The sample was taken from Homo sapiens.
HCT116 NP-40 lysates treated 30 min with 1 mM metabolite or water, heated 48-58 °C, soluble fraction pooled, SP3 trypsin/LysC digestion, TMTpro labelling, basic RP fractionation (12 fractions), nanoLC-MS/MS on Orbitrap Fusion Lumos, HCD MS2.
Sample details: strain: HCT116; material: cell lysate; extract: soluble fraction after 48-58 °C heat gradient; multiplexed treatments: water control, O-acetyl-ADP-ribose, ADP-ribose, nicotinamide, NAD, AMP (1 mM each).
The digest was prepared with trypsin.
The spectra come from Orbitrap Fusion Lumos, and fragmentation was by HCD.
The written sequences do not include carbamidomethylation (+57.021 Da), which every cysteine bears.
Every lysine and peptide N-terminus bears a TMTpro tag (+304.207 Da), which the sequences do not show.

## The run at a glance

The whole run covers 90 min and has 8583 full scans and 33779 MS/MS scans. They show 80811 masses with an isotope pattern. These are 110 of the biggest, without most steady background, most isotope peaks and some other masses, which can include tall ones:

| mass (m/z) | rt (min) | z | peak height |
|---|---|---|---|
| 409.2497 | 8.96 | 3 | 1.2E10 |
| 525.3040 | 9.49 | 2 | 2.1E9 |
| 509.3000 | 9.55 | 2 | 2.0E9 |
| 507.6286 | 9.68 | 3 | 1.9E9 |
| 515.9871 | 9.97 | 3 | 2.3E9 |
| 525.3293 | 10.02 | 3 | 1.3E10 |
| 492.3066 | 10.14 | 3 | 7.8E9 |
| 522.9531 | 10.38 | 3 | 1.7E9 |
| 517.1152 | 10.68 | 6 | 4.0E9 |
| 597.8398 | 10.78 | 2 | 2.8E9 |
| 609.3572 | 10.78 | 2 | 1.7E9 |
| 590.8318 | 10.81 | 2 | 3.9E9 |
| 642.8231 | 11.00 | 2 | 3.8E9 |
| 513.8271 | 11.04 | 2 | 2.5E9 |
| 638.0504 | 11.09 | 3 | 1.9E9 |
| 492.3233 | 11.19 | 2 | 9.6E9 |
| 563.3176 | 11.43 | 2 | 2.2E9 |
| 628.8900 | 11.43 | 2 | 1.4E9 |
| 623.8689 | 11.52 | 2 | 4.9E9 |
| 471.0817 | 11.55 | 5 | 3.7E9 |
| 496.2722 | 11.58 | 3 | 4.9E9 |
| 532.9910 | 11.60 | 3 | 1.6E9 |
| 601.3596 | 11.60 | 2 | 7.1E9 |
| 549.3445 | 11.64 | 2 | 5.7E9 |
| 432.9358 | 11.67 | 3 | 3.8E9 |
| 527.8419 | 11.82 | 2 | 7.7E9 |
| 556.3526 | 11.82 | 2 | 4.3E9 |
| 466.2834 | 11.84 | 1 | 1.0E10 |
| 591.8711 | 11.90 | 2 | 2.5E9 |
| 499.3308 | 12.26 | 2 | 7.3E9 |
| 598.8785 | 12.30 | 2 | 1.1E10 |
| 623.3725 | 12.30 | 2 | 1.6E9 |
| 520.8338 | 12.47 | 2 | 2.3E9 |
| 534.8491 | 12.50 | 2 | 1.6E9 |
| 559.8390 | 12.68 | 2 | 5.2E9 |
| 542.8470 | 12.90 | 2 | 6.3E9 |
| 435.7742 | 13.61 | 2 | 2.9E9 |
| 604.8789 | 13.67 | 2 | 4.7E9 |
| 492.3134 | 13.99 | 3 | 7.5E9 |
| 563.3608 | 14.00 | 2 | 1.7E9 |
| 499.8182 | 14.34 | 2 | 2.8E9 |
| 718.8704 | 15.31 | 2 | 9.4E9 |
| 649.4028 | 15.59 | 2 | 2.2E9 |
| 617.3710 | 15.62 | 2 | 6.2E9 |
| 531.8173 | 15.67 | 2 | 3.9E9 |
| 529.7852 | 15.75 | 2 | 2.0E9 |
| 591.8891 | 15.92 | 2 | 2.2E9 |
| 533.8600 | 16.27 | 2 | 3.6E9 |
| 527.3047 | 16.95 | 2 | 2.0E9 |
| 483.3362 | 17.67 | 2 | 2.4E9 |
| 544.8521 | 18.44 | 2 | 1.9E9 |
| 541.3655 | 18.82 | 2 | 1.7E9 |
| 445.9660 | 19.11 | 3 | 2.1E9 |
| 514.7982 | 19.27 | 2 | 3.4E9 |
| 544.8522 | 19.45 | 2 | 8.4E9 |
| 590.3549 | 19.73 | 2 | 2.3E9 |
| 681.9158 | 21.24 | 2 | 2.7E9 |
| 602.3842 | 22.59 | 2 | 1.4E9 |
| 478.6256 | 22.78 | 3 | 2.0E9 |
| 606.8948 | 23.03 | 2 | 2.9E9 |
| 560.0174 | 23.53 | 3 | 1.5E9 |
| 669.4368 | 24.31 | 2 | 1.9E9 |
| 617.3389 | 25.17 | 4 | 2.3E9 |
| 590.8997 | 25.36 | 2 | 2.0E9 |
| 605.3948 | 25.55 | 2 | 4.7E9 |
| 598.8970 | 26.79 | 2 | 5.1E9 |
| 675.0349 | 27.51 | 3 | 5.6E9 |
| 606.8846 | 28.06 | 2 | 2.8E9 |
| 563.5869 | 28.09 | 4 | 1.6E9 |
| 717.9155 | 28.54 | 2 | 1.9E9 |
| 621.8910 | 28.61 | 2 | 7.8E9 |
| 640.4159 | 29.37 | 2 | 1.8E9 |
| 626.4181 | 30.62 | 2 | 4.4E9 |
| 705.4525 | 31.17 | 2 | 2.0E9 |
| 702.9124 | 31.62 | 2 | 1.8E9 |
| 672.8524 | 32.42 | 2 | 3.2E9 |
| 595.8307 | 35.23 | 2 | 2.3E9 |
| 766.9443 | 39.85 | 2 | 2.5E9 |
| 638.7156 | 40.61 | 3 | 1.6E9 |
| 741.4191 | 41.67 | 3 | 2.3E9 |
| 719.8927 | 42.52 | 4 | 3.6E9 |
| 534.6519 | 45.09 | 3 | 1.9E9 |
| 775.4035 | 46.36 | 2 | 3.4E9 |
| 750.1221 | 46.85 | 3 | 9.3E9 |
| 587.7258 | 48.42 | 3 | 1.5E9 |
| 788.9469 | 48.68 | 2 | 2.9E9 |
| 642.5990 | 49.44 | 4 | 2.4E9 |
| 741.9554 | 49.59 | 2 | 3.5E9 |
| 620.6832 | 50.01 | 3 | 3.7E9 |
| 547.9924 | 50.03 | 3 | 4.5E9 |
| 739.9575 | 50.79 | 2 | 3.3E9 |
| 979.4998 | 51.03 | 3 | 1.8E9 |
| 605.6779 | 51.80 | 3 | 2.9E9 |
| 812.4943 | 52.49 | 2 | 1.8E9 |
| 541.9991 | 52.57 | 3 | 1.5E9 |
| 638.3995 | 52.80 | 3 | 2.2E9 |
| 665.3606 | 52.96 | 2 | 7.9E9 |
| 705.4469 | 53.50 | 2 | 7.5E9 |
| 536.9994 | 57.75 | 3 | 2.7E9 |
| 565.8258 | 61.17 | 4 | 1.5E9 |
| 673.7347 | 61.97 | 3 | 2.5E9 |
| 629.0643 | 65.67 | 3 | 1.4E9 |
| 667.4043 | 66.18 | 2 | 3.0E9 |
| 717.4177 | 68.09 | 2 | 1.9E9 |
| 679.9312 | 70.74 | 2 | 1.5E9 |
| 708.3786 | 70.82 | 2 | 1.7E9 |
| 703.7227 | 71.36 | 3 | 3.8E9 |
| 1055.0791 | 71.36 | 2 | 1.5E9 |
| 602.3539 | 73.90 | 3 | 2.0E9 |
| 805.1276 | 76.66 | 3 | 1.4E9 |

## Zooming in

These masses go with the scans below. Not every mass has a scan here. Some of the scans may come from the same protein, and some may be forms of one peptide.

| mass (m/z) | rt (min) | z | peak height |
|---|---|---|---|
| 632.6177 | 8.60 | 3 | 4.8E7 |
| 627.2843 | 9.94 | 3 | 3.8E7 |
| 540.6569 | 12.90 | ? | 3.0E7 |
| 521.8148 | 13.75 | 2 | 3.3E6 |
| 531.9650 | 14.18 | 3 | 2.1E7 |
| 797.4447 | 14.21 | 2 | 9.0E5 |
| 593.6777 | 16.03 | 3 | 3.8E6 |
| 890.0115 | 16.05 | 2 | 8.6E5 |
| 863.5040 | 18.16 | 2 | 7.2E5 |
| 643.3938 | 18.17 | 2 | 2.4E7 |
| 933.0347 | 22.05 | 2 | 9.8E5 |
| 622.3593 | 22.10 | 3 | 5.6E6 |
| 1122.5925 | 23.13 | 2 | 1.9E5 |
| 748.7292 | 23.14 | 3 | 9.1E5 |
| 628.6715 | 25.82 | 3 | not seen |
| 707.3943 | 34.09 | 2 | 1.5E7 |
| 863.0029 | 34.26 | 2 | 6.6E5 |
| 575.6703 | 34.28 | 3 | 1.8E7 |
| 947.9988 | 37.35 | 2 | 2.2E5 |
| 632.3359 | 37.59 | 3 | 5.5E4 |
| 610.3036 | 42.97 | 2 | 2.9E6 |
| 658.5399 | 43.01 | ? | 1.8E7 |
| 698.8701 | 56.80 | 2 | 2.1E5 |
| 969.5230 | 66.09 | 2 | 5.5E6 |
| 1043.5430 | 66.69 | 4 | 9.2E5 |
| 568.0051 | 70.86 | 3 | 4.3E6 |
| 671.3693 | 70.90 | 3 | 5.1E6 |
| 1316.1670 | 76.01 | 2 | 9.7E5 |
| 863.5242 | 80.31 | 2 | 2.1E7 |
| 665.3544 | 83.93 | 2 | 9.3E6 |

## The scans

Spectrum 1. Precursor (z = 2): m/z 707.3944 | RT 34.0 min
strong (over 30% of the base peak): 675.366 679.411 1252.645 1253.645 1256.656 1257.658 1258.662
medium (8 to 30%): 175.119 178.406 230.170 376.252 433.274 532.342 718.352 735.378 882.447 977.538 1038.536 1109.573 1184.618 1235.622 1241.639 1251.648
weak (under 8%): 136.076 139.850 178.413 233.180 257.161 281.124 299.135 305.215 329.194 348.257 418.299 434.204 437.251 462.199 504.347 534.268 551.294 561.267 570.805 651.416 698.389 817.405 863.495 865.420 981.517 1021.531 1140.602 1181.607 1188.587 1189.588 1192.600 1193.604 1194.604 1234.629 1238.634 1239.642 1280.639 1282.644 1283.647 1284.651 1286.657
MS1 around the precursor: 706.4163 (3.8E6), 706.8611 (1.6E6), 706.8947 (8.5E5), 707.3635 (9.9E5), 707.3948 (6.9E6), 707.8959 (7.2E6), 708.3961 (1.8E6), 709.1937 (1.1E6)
Ion assignments: y1 +R = 175.12, y3 +YV = 437.25, y4 +N = 551.29, y6 +PS = 735.38, y7 +F = 882.45, y8 +V = 981.52, y9 +G = 1038.54, b1 +A = 376.25, b2 +G = 433.27, b3 +V = 532.34, b4 +F = 679.41, b6 +PS = 863.50, b7 +N = 977.54, b8 +Y = 1140.60, y2-17 = 257.16, y4-17 = 534.27, y6-17 = 718.35, y7-17 = 865.42, a1 = 348.26, a3 = 504.35, a4 = 651.42, p-18^2 = 698.39, int PSN-18 = 281.12, int PSN = 299.14, int PSNY = 462.20, int PSNYV = 561.27, imm(Y) = 136.08, cleaved tag = 305.22
Rank 1: AGVFPSNYVR
Estimated confidence: secure
Lower-ranked matches: none

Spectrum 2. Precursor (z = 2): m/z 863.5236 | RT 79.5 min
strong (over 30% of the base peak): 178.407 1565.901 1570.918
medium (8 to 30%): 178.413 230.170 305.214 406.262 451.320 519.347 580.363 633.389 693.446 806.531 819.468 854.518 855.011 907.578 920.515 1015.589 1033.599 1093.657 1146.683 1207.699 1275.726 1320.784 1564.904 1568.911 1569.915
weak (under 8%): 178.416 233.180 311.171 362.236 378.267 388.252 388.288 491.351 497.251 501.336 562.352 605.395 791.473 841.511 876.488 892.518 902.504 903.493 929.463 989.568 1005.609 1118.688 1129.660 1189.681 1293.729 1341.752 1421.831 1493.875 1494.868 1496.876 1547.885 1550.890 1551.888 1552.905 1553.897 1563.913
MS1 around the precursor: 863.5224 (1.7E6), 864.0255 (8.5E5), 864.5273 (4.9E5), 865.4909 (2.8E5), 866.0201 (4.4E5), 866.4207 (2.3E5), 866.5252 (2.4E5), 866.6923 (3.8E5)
Ion assignments: y1 +K = 451.32, y2 +E = 580.36, y3 +L = 693.45, y4 +L = 806.53, y5 +T = 907.58, y6 +W = 1093.66, y7 +N = 1207.70, y8 +I = 1320.78, b1 +T = 406.26, b2 +I = 519.35, b3 +N = 633.39, b4 +W = 819.47, b5 +T = 920.52, b6 +L = 1033.60, b7 +L = 1146.68, b8 +E = 1275.73, y2-18 = 562.35, y7-18 = 1189.68, b2-18 = 501.34, b5-18 = 902.50, b5-17 = 903.49, b6-18 = 1015.59, b7-17 = 1129.66, a1 = 378.27, a2 = 491.35, a3 = 605.40, a4 = 791.47, a5 = 892.52, a6 = 1005.61, a7 = 1118.69, p-18^2 = 854.52, p-17^2 = 855.01, cleaved tag = 305.21
Rank 1: TINWTLLEK
Estimated confidence: secure
Lower-ranked matches: none

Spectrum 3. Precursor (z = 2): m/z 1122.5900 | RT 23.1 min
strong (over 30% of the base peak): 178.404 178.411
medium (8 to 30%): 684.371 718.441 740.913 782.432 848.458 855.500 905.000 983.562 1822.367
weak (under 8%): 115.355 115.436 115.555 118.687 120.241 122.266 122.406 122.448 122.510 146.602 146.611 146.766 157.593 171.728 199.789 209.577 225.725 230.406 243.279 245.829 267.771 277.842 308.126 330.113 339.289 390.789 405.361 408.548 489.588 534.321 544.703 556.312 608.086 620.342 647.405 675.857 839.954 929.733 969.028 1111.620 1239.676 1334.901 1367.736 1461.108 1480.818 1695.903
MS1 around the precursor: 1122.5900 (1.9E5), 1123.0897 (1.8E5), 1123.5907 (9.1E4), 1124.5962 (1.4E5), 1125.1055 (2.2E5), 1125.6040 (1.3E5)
Ion assignments: y3 +M(+15.99)AA = 308.13, b2 +QT = 534.32, b3 +I = 647.41, b4 +A = 718.44, b5 +H = 855.50, b6 +Q = 983.56, b7 +Q = 1111.62, b8 +Q = 1239.68, b8^2 = 620.34, b9 +Q = 1367.74, b9^2 = 684.37, b10 +L = 1480.82, b10^2 = 740.91, b12 +TN = 1695.90, b12^2 = 848.46, b13^2 +L = 905.00, b14^2 +Q = 969.03, b9-17^2 = 675.86, b11-18^2 = 782.43
Rank 1: QTIAHQQQQLTNLQM(+15.99)AA
Estimated confidence: secure
Lower-ranked matches: none

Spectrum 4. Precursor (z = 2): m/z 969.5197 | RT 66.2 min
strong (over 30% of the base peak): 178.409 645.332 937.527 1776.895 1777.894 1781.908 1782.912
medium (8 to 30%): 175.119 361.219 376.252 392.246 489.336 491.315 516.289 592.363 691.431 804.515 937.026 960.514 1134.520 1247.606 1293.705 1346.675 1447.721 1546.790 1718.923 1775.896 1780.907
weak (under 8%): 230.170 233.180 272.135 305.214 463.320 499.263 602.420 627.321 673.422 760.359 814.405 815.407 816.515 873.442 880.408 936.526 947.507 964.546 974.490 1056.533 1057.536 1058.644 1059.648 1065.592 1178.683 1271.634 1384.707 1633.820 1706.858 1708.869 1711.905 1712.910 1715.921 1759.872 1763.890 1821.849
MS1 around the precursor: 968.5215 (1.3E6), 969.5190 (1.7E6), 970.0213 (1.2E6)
Ion assignments: y1 +R = 175.12, y4 +NLN = 516.29, y5 +E = 645.33, y6 +D = 760.36, y7 +L = 873.44, y8 +T = 974.49, y9 +C = 1134.52, y10 +L = 1247.61, y11 +V = 1346.68, y12 +T = 1447.72, y13 +V = 1546.79, b1 +S = 392.25, b2 +V = 491.32, b3 +T = 592.36, b4 +V = 691.43, b5 +L = 804.52, b6 +C = 964.55, b7 +T = 1065.59, b8 +L = 1178.68, b9 +D = 1293.71, y2-17 = 272.14, y4-17 = 499.26, y5-18 = 627.32, b4-18 = 673.42, a2 = 463.32, p-18^2 = 960.51, cleaved tag = 305.21
Rank 1: SVTVLCTLDENLNR
Estimated confidence: secure
Lower-ranked matches: none
Another precursor seems to contribute: AILVDLEPGTM(+15.99)DSVR [z=2] - y3 = 361.22, b2 = 489.34, b3 = 602.42, b5 = 816.52, b7 = 1058.64

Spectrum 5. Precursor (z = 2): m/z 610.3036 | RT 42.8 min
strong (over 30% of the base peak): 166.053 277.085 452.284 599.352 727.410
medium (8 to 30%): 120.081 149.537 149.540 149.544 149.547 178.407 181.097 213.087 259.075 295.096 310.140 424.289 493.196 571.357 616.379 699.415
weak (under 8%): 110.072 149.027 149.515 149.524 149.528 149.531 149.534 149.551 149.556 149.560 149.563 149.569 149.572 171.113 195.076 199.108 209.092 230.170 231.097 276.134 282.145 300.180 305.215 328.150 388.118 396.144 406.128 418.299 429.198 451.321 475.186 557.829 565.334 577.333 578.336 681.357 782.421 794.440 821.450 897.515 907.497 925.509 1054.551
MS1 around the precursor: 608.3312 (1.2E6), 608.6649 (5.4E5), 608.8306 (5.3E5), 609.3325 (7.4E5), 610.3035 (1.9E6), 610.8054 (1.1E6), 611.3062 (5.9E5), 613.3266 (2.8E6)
Ion assignments: y1 +M(+15.99) = 166.05, y2 +E = 295.10, y3 +T = 396.14, y4 +P = 493.20, b1 +F = 452.28, b2 +F = 599.35, b3 +Q = 727.41, b5 +PT = 925.51, b6 +E = 1054.55, y2-64 = 231.10, y2-18 = 277.09, y4-64 = 429.20, y4-18 = 475.19, b5-18 = 907.50, a1 = 424.29, a2 = 571.36, a3 = 699.42, a5 = 897.52, int PT-28 = 171.11, int PT-18 = 181.10, int PT = 199.11, int FQ = 276.13, int PTE-18 = 310.14, int PTE = 328.15, imm(F) = 120.08, cleaved tag = 305.22
Rank 1: FFQPTEM(+15.99)
Estimated confidence: secure
Lower-ranked matches: none

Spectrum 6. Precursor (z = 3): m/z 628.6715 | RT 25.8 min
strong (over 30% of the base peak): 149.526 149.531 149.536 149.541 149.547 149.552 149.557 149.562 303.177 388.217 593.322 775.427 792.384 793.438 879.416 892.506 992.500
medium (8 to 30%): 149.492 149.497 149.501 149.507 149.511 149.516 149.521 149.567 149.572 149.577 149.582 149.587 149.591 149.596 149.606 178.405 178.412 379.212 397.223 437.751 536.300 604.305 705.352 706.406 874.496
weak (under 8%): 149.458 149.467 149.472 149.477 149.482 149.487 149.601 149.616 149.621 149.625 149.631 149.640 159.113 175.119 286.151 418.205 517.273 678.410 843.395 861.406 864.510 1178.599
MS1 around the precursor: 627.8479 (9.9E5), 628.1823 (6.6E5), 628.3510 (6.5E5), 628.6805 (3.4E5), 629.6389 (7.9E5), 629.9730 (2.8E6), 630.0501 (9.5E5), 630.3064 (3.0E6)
Ion assignments: y1 +R = 175.12, y2 +Q = 303.18, y3 +D = 418.21, y4 +V = 517.27, y5 +S = 604.31, y6 +T = 705.35, y7 +S = 792.38, y8 +S = 879.42, y9 +I = 992.50, y11 +SV = 1178.60, b3 +SGS = 536.30, b4 +G = 593.32, b5 +I = 706.41, b6 +S = 793.44, b7 +V = 892.51, y2-17 = 286.15, y8-18 = 861.41, b6-18 = 775.43, b7-18 = 874.50, a5 = 678.41, a7 = 864.51
Rank 1: SGSGISVISSTSVDQR
Estimated confidence: secure
Lower-ranked matches: none

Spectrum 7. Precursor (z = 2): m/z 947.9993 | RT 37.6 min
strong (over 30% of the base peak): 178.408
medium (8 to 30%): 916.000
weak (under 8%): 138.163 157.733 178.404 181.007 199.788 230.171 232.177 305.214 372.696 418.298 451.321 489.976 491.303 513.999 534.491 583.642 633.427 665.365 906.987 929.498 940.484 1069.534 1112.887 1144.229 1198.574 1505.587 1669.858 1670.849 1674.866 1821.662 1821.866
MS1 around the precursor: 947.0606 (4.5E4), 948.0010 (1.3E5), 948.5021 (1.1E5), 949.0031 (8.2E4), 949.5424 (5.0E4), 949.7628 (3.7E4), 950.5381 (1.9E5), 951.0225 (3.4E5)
Ion assignments: y1 +K = 451.32, b1 +L = 418.30, b3 +CS = 665.37, b5 +FQ = 940.48, b6 +E = 1069.53, b7 +E = 1198.57, y3-64 = 633.43, p-64^2 = 916.00, cleaved tag = 305.21
Rank 1: LCSFQEEM(+15.99)VK
Estimated confidence: probable
Lower-ranked matches: none

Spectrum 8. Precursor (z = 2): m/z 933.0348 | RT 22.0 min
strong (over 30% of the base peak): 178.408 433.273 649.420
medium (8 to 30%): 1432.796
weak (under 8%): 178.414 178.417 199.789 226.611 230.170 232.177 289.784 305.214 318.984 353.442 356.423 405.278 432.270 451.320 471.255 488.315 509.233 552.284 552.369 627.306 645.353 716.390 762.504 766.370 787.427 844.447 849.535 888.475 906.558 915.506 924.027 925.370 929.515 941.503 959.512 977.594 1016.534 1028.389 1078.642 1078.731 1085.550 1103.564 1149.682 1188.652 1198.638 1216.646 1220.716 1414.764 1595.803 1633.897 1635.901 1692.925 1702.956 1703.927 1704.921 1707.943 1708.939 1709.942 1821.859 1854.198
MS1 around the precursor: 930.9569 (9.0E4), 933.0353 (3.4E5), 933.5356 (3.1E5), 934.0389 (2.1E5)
Ion assignments: y1 +K = 451.32, y2 +T = 552.37, y3 +P = 649.42, y4 +L = 762.50, y5 +S = 849.54, y6 +G = 906.56, y7 +A = 977.59, y8 +T = 1078.64, y9 +A = 1149.68, y10 +A = 1220.72, y12 +PD = 1432.80, b1 +Q = 433.27, b3 +PD = 645.35, b4 +A = 716.39, b5 +A = 787.43, b6 +T = 888.48, b7 +A = 959.51, b8 +G = 1016.53, b9 +S = 1103.56, b10 +L = 1216.65, b7-18 = 941.50, b9-18 = 1085.55, b10-18 = 1198.64, a1 = 405.28, a10 = 1188.65, p-18^2 = 924.03, cleaved tag = 305.21
Rank 1: QPDAATAGSLPTK
Estimated confidence: secure
Lower-ranked matches: none

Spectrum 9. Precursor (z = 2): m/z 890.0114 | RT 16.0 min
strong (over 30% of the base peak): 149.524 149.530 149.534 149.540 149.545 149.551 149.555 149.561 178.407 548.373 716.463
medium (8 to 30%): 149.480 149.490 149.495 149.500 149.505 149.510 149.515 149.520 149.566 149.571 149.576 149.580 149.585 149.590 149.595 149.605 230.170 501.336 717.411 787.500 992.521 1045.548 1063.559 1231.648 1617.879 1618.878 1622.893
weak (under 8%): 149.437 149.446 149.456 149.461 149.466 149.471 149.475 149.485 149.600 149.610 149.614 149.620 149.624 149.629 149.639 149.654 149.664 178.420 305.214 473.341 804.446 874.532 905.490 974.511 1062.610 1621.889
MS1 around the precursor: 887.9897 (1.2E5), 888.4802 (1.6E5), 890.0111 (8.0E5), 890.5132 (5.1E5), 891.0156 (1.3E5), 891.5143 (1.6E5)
Ion assignments: y2 +PK = 548.37, y4 +PA = 716.46, y5 +A = 787.50, y6 +S = 874.53, y8 +ST = 1062.61, b2 +PV = 501.34, b4 +TD = 717.41, b5 +S = 804.45, b6 +T = 905.49, b7 +S = 992.52, b8 +A = 1063.56, b10 +PA = 1231.65, b7-18 = 974.51, b8-18 = 1045.55, a2 = 473.34, cleaved tag = 305.21
Rank 1: PVTDSTSAPAPK
Estimated confidence: secure
Lower-ranked matches: none

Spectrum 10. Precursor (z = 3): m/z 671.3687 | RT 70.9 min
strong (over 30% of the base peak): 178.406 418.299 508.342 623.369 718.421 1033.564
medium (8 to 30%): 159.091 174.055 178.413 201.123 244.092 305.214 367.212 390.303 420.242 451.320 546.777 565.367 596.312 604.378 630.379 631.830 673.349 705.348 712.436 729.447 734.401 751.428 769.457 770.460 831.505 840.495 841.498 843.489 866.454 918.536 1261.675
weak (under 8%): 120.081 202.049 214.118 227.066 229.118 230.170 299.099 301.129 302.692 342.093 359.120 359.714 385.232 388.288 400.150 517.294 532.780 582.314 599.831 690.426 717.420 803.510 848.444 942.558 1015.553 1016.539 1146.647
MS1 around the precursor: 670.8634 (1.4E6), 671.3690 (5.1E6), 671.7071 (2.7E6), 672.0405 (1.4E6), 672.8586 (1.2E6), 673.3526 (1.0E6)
Ion assignments: y1 +K = 451.32, y2 +G = 508.34, y3 +D = 623.37, y4 +Q = 751.43, y5 +D = 866.45, b1 +I = 418.30, b2 +W = 604.38, b3 +N = 718.42, b4 +L = 831.51, b5 +S = 918.54, b6 +D = 1033.56, b7 +I = 1146.65, b8 +D = 1261.68, y4-17 = 734.40, y4-18^2 = 367.21, y5-18 = 848.44, b6-18 = 1015.55, b6-17 = 1016.54, a1 = 390.30, a3 = 690.43, a4 = 803.51, int LS = 201.12, int DI = 229.12, int DQ = 244.09, int WN = 301.13, int DQD = 359.12, imm(W) = 159.09, cleaved tag = 305.21
Rank 1: IWNLSDIDQDGK
Estimated confidence: secure
Lower-ranked matches: none

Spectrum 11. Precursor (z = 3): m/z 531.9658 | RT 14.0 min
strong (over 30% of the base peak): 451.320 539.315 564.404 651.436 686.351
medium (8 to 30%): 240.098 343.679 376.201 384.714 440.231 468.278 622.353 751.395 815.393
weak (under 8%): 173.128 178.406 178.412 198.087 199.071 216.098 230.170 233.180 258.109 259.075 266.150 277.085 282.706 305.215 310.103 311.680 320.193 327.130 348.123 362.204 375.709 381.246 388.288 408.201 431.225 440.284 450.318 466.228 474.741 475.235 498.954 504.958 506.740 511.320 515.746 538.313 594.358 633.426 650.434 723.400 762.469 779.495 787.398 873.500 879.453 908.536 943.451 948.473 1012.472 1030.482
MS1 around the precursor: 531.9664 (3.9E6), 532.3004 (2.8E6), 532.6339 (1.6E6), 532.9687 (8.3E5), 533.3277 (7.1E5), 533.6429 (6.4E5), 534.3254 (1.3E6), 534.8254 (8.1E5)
Ion assignments: y1 +K = 451.32, y2 +I = 564.40, y2^2 = 282.71, y3 +S = 651.44, y4 +Q = 779.50, y5 +E = 908.54, b1 +Y = 468.28, b2 +A = 539.32, b3 +M(+15.99) = 686.35, b4 +E = 815.39, b5 +Q = 943.45, b6 +S = 1030.48, y3-18 = 633.43, y4-17 = 762.47, y4-18^2 = 381.25, b3-64 = 622.35, b4-64 = 751.40, b5-64 = 879.45, b6-18 = 1012.47, a1 = 440.28, a2 = 511.32, a4 = 787.40, int QS-18 = 198.09, int QS = 216.10, int EQ-18 = 240.10, int EQ = 258.11, int M(+15.99)E-18 = 259.08, int M(+15.99)E = 277.09, int AM(+15.99)E = 348.12, cleaved tag = 305.22
Rank 1: YAM(+15.99)EQSIK
Estimated confidence: secure
Lower-ranked matches: none

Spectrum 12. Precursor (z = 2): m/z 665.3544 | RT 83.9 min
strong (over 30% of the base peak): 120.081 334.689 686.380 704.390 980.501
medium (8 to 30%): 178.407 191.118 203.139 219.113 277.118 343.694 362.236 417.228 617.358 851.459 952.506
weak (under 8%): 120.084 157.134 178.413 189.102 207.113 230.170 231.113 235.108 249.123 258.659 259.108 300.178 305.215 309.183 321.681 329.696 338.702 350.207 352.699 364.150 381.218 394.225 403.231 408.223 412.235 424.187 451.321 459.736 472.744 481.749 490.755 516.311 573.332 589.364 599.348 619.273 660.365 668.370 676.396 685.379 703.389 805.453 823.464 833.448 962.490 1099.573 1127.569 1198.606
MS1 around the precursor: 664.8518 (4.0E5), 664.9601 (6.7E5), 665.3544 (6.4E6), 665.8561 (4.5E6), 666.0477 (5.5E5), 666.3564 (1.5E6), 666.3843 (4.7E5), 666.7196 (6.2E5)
Ion assignments: y2 +AL = 203.14, y3 +F = 350.21, b1 +G = 362.24, b3 +PG = 516.31, b4 +T = 617.36, b5 +S = 704.39, b6 +F = 851.46, b7 +E = 980.50, b8 +F = 1127.57, b9 +A = 1198.61, b4-18 = 599.35, b5-18 = 686.38, b6-18 = 833.45, b7-18 = 962.49, a4 = 589.36, a5 = 676.40, a6 = 823.46, a7 = 952.51, a8 = 1099.57, int FA-28 = 191.12, int SF-28 = 207.11, int FA = 219.11, int SF = 235.11, int FE-28 = 249.12, int FE-18 = 259.11, int FE = 277.12, int SFE = 364.15, int FEF = 424.19, int PGTSFE = 619.27, imm(F) = 120.08, cleaved tag = 305.22
Rank 1: GPGTSFEFAL
Estimated confidence: secure
Lower-ranked matches: none

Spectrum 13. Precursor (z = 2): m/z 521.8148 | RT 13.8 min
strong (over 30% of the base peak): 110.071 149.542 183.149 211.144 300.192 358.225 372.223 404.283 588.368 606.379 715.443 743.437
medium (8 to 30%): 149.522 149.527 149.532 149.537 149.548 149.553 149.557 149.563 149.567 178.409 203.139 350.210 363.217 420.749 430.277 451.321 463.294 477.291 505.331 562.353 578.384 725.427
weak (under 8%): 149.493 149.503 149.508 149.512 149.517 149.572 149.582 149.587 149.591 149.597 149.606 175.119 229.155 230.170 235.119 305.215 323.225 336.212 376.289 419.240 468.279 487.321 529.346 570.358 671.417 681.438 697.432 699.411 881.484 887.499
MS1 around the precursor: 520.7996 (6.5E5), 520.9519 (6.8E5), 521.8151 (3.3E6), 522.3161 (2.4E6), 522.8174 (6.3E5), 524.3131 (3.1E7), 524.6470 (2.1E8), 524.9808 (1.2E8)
Ion assignments: y2 +LA = 203.14, y3 +P = 300.19, b1 +V = 404.28, b2 +T = 505.33, b3 +T = 606.38, b4 +H = 743.44, b4^2 = 372.22, b5^2 +P = 420.75, b6^2 +L = 477.29, y4-18 = 419.24, b2-18 = 487.32, b3-18 = 588.37, b4-18 = 725.43, b4-18^2 = 363.22, a1 = 376.29, a3 = 578.38, a4 = 715.44, int PL-28 = 183.15, int PL = 211.14, int HP = 235.12, imm(H) = 110.07, cleaved tag = 305.22
Rank 1: VTTHPLA
Estimated confidence: secure
Lower-ranked matches: none

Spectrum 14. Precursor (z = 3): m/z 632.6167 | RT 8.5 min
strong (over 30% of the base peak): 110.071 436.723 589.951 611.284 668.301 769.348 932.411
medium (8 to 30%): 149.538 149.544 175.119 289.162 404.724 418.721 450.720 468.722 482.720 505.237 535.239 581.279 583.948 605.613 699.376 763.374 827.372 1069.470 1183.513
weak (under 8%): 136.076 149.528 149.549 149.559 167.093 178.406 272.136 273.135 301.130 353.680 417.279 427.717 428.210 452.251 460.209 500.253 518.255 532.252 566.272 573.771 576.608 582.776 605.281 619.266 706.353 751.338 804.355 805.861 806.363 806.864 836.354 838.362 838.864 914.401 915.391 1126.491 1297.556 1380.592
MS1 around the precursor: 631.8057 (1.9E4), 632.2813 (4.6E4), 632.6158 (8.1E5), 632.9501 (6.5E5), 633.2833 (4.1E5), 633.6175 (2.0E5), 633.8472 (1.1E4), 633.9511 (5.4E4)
Ion assignments: y1 +R = 175.12, y2 +N = 289.16, y4 +SE = 505.24, y5 +Y = 668.30, y6 +T = 769.35, y7 +Y = 932.41, y8 +H = 1069.47, y8^2 = 535.24, y9 +G = 1126.49, y10 +G = 1183.51, y11 +N = 1297.56, b1 +M(+15.99) = 452.25, b5 = 827.37, b6^2 +H = 482.72, y2-17 = 272.14, y6-18 = 751.34, y7-18 = 914.40, y7-17 = 915.39, y12-64 = 1380.59, b2-18 = 581.28, b4-64 = 706.35, b5-64 = 763.37, p-64^3 = 611.28, int HY-28 = 273.14, int HY = 301.13, imm(H) = 110.07, imm(Y) = 136.08
Rank 1: M(+15.99)M(+15.99)NGGHYTYSENR
Estimated confidence: secure
Lower-ranked matches: none

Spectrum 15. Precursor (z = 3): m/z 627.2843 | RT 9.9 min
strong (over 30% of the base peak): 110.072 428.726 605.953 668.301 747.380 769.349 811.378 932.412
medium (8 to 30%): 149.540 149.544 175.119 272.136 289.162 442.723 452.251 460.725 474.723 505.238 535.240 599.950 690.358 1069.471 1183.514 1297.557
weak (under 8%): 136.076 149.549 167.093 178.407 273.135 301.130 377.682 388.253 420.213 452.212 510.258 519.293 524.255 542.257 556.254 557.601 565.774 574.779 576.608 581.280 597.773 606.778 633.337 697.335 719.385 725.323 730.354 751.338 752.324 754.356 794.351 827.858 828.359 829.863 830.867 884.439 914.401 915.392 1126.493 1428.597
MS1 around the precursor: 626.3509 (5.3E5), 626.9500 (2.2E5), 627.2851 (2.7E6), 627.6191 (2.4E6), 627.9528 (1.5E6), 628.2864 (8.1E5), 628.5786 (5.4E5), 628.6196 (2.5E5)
Compared with scan 14, the neutral mass is about 16.00 Da lighter. Recurring here: scan 14's y5, y6, y7, y8, y8^2, y9, y10 and y11. Shifted by that mass, divided by the ion's charge: that scan's b5 to 811.38, b6^2 to 474.72.
Ion assignments: y1 +R = 175.12, y2 +N = 289.16, y4 +SE = 505.24, y5 +Y = 668.30, y6 +T = 769.35, y7 +Y = 932.41, y8 +H = 1069.47, y8^2 = 535.24, y9 +G = 1126.49, y10 +G = 1183.51, y11 +N = 1297.56, y12 +M = 1428.60, b1 +M(+15.99) = 452.25, b3 +MN = 697.34, b4 +G = 754.36, b5 +G = 811.38, b6^2 +H = 474.72, b7^2 +Y = 556.25, b8^2 +T = 606.78, y2-17 = 272.14, y6-18 = 751.34, y6-17 = 752.32, y7-18 = 914.40, y7-17 = 915.39, b2-64 = 519.29, b3-64 = 633.34, b4-64 = 690.36, b5-64 = 747.38, b5-17 = 794.35, b6-64 = 884.44, b8-18^2 = 597.77, p-64^3 = 605.95, int HY-28 = 273.14, int HY = 301.13, imm(H) = 110.07, imm(Y) = 136.08
Rank 1: M(+15.99)MNGGHYTYSENR
Estimated confidence: secure
Lower-ranked matches: none

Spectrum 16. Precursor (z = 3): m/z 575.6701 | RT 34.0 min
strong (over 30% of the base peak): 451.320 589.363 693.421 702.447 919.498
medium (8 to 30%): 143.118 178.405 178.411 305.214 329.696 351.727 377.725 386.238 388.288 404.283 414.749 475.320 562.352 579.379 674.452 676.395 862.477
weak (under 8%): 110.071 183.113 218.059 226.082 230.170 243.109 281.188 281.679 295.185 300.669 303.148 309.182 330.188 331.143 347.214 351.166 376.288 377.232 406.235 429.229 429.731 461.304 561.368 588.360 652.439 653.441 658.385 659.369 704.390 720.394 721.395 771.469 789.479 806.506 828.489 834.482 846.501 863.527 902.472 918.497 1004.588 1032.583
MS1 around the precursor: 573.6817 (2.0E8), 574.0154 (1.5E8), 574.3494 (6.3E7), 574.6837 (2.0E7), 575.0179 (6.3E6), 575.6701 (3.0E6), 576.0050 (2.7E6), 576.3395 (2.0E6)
Ion assignments: y1 +K = 451.32, y2 +Q = 579.38, y3 +N = 693.42, y3^2 = 347.21, y4 +I = 806.51, y5 +G = 863.53, b1 +V = 404.28, b2 +A = 475.32, b3 +N = 589.36, b4 +L = 702.45, b5 +C = 862.48, b6 +G = 919.50, b7 +I = 1032.58, y2-17 = 562.35, y2-17^2 = 281.68, y3-17 = 676.40, y4-17 = 789.48, y5-17 = 846.50, b6-17 = 902.47, a1 = 376.29, a3 = 561.37, a4 = 674.45, a5 = 834.48, a7 = 1004.59, int CG = 218.06, int NQ = 243.11, int LCG = 331.14, cleaved tag = 305.21
Rank 1: VANLCGINQK
Estimated confidence: secure
Lower-ranked matches: none

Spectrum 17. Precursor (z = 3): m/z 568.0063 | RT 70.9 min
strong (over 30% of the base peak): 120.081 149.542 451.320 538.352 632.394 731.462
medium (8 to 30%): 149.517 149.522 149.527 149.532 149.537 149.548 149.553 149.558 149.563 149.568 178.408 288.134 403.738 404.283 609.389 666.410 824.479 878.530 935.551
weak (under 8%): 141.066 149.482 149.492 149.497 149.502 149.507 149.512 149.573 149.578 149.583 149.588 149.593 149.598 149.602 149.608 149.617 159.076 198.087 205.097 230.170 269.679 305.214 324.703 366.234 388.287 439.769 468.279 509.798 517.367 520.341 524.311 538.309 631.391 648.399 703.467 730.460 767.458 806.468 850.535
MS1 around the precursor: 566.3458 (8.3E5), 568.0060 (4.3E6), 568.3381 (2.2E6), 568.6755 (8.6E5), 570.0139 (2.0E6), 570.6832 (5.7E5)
Ion assignments: y1 +K = 451.32, y2 +S = 538.35, y2^2 = 269.68, y3 +A = 609.39, y4 +G = 666.41, y5 +T = 767.46, y6 +G = 824.48, b1 +V = 404.28, b2 +L = 517.37, b3 +D = 632.39, b4 +V = 731.46, b5 +F = 878.53, b6 +G = 935.55, y2-18 = 520.34, y4-18 = 648.40, y4-18^2 = 324.70, y6-18 = 806.47, y6-18^2 = 403.74, a4 = 703.47, a5 = 850.54, int GT-18 = 141.07, int GT = 159.08, int FG = 205.10, imm(F) = 120.08, cleaved tag = 305.21
Rank 1: VLDVFGTGASK
Estimated confidence: secure
Lower-ranked matches: none

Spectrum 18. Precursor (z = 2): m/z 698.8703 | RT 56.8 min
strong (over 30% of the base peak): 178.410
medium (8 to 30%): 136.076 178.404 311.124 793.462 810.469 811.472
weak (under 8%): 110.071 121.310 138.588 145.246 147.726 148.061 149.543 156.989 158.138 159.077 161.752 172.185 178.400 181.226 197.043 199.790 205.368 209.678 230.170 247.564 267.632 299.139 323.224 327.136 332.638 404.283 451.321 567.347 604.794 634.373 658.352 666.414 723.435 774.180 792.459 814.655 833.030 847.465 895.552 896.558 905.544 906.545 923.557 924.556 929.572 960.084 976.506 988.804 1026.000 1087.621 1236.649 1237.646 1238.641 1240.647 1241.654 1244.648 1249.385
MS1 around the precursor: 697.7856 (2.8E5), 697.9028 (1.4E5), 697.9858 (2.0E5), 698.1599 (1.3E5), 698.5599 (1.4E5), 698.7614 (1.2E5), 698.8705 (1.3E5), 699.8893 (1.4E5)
Ion assignments: y1 +E = 148.06, y2 +Y = 311.12, b1 +V = 404.28, b2 +Y = 567.35, b3 +V = 666.41, b4 +G = 723.44, b5 +S = 810.47, b6 +I = 923.56, b5-18 = 792.46, b6-18 = 905.54, a6 = 895.55, imm(Y) = 136.08
Rank 1: VYVGSIYYE
Estimated confidence: secure
Lower-ranked matches: none

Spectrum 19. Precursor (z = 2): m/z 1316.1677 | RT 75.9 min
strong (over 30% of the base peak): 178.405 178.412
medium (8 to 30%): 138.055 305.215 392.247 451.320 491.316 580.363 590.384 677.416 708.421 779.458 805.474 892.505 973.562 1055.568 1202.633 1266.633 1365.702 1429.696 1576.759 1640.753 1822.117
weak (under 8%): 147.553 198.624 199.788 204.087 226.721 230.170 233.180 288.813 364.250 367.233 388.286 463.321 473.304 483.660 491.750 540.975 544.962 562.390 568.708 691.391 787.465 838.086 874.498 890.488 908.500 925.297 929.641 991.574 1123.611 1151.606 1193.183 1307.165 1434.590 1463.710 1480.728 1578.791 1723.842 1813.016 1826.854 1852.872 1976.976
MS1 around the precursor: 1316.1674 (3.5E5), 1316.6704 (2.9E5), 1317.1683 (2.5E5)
Ion assignments: y1 +K = 451.32, y2 +E = 580.36, y3 +Q = 708.42, y4 +A = 779.46, y5 +E = 908.50, y6 +F = 1055.57, y7 +F = 1202.63, y8 +Y = 1365.70, y9 +D = 1480.73, y10 +C = 1640.75, y12 +SV = 1826.85, b1 +S = 392.25, b2 +V = 491.32, b3 +V = 590.38, b4 +S = 677.42, b5 +Q = 805.47, b6 +S = 892.51, b7 +V = 991.57, b8 +C = 1151.61, b9 +D = 1266.63, b10 +Y = 1429.70, b11 +F = 1576.76, b12 +F = 1723.84, b13 +E = 1852.87, y3-17 = 691.39, y5-18 = 890.49, y9-17 = 1463.71, b2-18 = 473.30, b5-18 = 787.47, b6-18 = 874.50, b7-18 = 973.56, a1 = 364.25, a2 = 463.32, a3 = 562.39, a8 = 1123.61, p-18^2 = 1307.17, cleaved tag = 305.22
Rank 1: SVVSQSVCDYFFEAQEK
Estimated confidence: secure
Lower-ranked matches: none

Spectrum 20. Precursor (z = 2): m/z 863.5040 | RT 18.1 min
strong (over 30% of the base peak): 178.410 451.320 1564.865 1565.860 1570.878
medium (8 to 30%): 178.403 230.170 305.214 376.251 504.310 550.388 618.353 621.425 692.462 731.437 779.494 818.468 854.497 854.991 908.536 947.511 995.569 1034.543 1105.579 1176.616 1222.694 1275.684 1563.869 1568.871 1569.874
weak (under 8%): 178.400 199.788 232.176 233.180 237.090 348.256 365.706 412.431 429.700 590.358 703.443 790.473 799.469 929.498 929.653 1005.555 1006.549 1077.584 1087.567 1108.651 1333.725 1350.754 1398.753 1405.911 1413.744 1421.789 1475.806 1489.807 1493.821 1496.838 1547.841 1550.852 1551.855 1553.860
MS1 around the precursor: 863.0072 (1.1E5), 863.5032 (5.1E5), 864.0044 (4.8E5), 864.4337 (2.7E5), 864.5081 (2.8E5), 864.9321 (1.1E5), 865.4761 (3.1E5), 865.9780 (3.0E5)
Ion assignments: y1 +K = 451.32, y2 +V = 550.39, y3 +A = 621.43, y4 +A = 692.46, y5 +S = 779.49, y6 +E = 908.54, y7 +S = 995.57, y8 +L = 1108.65, y9 +N = 1222.69, y10 +Q = 1350.75, b1 +A = 376.25, b2 +Q = 504.31, b3 +N = 618.35, b4 +L = 731.44, b5 +S = 818.47, b6 +E = 947.51, b7 +S = 1034.54, b8 +A = 1105.58, b9 +A = 1176.62, b10 +V = 1275.68, y10-17 = 1333.73, b6-18 = 929.50, b8-18 = 1087.57, a1 = 348.26, a3 = 590.36, a4 = 703.44, a5 = 790.47, a7 = 1006.55, a8 = 1077.58, p-18^2 = 854.50, p-17^2 = 854.99, cleaved tag = 305.21
Rank 1: AQNLSESAAVK
Estimated confidence: secure
Lower-ranked matches: none

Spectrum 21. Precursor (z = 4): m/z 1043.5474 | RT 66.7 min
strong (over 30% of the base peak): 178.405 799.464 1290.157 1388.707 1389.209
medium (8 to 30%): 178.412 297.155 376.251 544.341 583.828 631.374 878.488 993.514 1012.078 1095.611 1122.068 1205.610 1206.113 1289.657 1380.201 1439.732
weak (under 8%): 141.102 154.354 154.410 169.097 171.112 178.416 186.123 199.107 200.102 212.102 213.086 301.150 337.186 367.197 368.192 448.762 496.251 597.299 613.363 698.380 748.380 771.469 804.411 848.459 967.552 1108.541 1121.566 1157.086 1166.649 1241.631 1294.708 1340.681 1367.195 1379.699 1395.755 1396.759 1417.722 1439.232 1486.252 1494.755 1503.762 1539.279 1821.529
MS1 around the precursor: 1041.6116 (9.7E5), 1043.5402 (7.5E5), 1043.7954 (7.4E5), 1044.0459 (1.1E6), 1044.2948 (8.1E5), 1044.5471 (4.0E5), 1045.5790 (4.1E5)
Ion assignments: y6 = 878.49, y7 +D = 993.51, y8 +D = 1108.54, y19^2 = 1121.57, y20^2 +A = 1157.09, y21^2 +P = 1205.61, y23^2 +PA = 1289.66, y25^2 +PT = 1388.71, y26^2 +T = 1439.23, b1 +A = 376.25, b3 +PA = 544.34, b4 +S = 631.37, b6 +PA = 799.46, b8 +PA = 967.55, b9 +Q = 1095.61, b10 +A = 1166.65, b11 +Q = 1294.71, b12 +T = 1395.76, y5-17 = 748.38, y25-18^2 = 1379.70, y25-17^2 = 1380.20, y27-17^2 = 1494.76, b4-18 = 613.36, a6 = 771.47, int PAQ = 297.16, int AQT = 301.15, int PAPA = 337.19, int PTPA = 367.20, int APAQ = 368.19, int PAQAQ = 496.25, int PAQAQT = 597.30, y19^2 isotope = 1122.07, y21^2 isotope = 1206.11, y23^2 isotope = 1290.16, y25^2 isotope = 1389.21, b12 isotope = 1396.76, y26^2 isotope = 1439.73
Rank 1: APASPAPAQAQTPTPAPAPASSQAPLRPEDDILYQWR
Estimated confidence: probable
Lower-ranked matches: none

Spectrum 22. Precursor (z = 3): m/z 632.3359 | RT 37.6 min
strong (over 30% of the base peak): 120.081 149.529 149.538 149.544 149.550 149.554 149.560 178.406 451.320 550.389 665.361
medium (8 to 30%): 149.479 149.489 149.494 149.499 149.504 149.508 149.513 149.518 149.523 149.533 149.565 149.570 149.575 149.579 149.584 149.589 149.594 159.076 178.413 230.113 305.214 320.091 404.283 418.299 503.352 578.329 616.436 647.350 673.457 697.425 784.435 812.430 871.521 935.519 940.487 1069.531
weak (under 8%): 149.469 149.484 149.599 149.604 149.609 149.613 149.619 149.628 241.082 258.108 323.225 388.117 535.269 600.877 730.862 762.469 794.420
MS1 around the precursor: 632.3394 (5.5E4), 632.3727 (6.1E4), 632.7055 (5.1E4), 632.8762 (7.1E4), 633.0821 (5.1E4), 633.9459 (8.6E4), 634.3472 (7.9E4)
The same neutral mass as scan 7, in a different charge state and at about the same time. Recurring here: that scan's b1, b3, b5, b6 and y1.
Ion assignments: y1 +K = 451.32, y2 +V = 550.39, y3 +M(+15.99) = 697.43, b1 +L = 418.30, b2 +C = 578.33, b3 +S = 665.36, b4 +F = 812.43, b5 +Q = 940.49, b6 +E = 1069.53, y4-64 = 762.47, b3-18 = 647.35, b4-18 = 794.42, a4 = 784.44, imm(F) = 120.08, cleaved tag = 305.21
Rank 1: LCSFQEEM(+15.99)VK
Estimated confidence: secure
Lower-ranked matches: none

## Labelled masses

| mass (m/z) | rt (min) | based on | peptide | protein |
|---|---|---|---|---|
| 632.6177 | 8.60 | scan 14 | M(+15.99)M(+15.99)NGGHYTYSENR | PARK7 |
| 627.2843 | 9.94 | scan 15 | M(+15.99)MNGGHYTYSENR | PARK7 |
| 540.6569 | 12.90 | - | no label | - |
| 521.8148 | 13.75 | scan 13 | VTTHPLA | PARK7 |
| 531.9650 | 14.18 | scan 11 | YAM(+15.99)EQSIK | PUF60 |
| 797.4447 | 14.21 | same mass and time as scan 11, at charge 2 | YAM(+15.99)EQSIK | PUF60 |
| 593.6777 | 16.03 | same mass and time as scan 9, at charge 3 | PVTDSTSAPAPK | ITSN1 |
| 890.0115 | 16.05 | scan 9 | PVTDSTSAPAPK | ITSN1 |
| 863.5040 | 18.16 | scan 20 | AQNLSESAAVK | PARK7 |
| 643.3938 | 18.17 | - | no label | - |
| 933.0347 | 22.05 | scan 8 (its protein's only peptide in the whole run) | QPDAATAGSLPTK | COQ8B (rests on one peptide) |
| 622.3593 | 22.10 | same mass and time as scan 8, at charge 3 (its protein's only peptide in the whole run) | QPDAATAGSLPTK | COQ8B (rests on one peptide) |
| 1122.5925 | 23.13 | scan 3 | QTIAHQQQQLTNLQM(+15.99)AA | PUF60 |
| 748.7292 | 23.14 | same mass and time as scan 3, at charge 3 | QTIAHQQQQLTNLQM(+15.99)AA | PUF60 |
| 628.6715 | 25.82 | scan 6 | SGSGISVISSTSVDQR | ITSN1 |
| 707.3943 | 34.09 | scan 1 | AGVFPSNYVR | ITSN1 |
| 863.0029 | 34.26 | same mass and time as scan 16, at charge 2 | VANLCGINQK | PRKCD (or a close relative) |
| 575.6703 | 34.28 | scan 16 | VANLCGINQK | PRKCD (or a close relative) |
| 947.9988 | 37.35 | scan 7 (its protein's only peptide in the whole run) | LCSFQEEM(+15.99)VK | HMMR (rests on one peptide) |
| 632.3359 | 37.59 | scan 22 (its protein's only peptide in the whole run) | LCSFQEEM(+15.99)VK | HMMR (rests on one peptide) |
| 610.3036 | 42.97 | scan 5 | FFQPTEM(+15.99) | AP2A1 (or a close relative) |
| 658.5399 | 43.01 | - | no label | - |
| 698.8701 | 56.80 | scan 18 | VYVGSIYYE | PUF60 |
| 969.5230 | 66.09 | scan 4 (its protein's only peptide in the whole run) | SVTVLCTLDENLNR | SSH2 (rests on one peptide) |
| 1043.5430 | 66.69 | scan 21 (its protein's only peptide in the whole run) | APASPAPAQAQTPTPAPAPASSQAPLRPEDDILYQWR | PROSER3 (rests on one peptide) |
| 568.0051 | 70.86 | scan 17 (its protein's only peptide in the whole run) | VLDVFGTGASK | TMEM135 (rests on one peptide) |
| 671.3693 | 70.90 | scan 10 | IWNLSDIDQDGK | ITSN1 |
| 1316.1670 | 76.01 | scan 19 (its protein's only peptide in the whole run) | SVVSQSVCDYFFEAQEK | AP3M1 (rests on one peptide) |
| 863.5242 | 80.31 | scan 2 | TINWTLLEK | PRKCD |
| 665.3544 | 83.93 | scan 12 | GPGTSFEFAL | PARK7 |

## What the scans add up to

- Scans 1, 6, 9 and 10: 4 peptides of Intersectin-1 (ITSN1, Q15811). These scans cover residues 262-273, 313-328, 815-826 and 1047-1056 of its 1721 residues.
- Scans 2 and 16: 2 peptides of Protein kinase C delta type (PRKCD, Q05655). These scans cover residues 276-285 and 605-613 of its 676 residues. 1 of the peptides could also come from a close relative.
- Scans 3, 11 and 18: 3 peptides of Poly(U)-binding-splicing factor PUF60 (PUF60, Q9UHX1). These scans cover residues 73-80, 86-102 and 131-139 of its 559 residues.
- Scans 12, 13, 14, 15 and 20: 4 peptides of Parkinson disease protein 7 (PARK7, Q99497). These scans cover residues 79-89, 123-129, 133-145 and 157-166 of its 189 residues.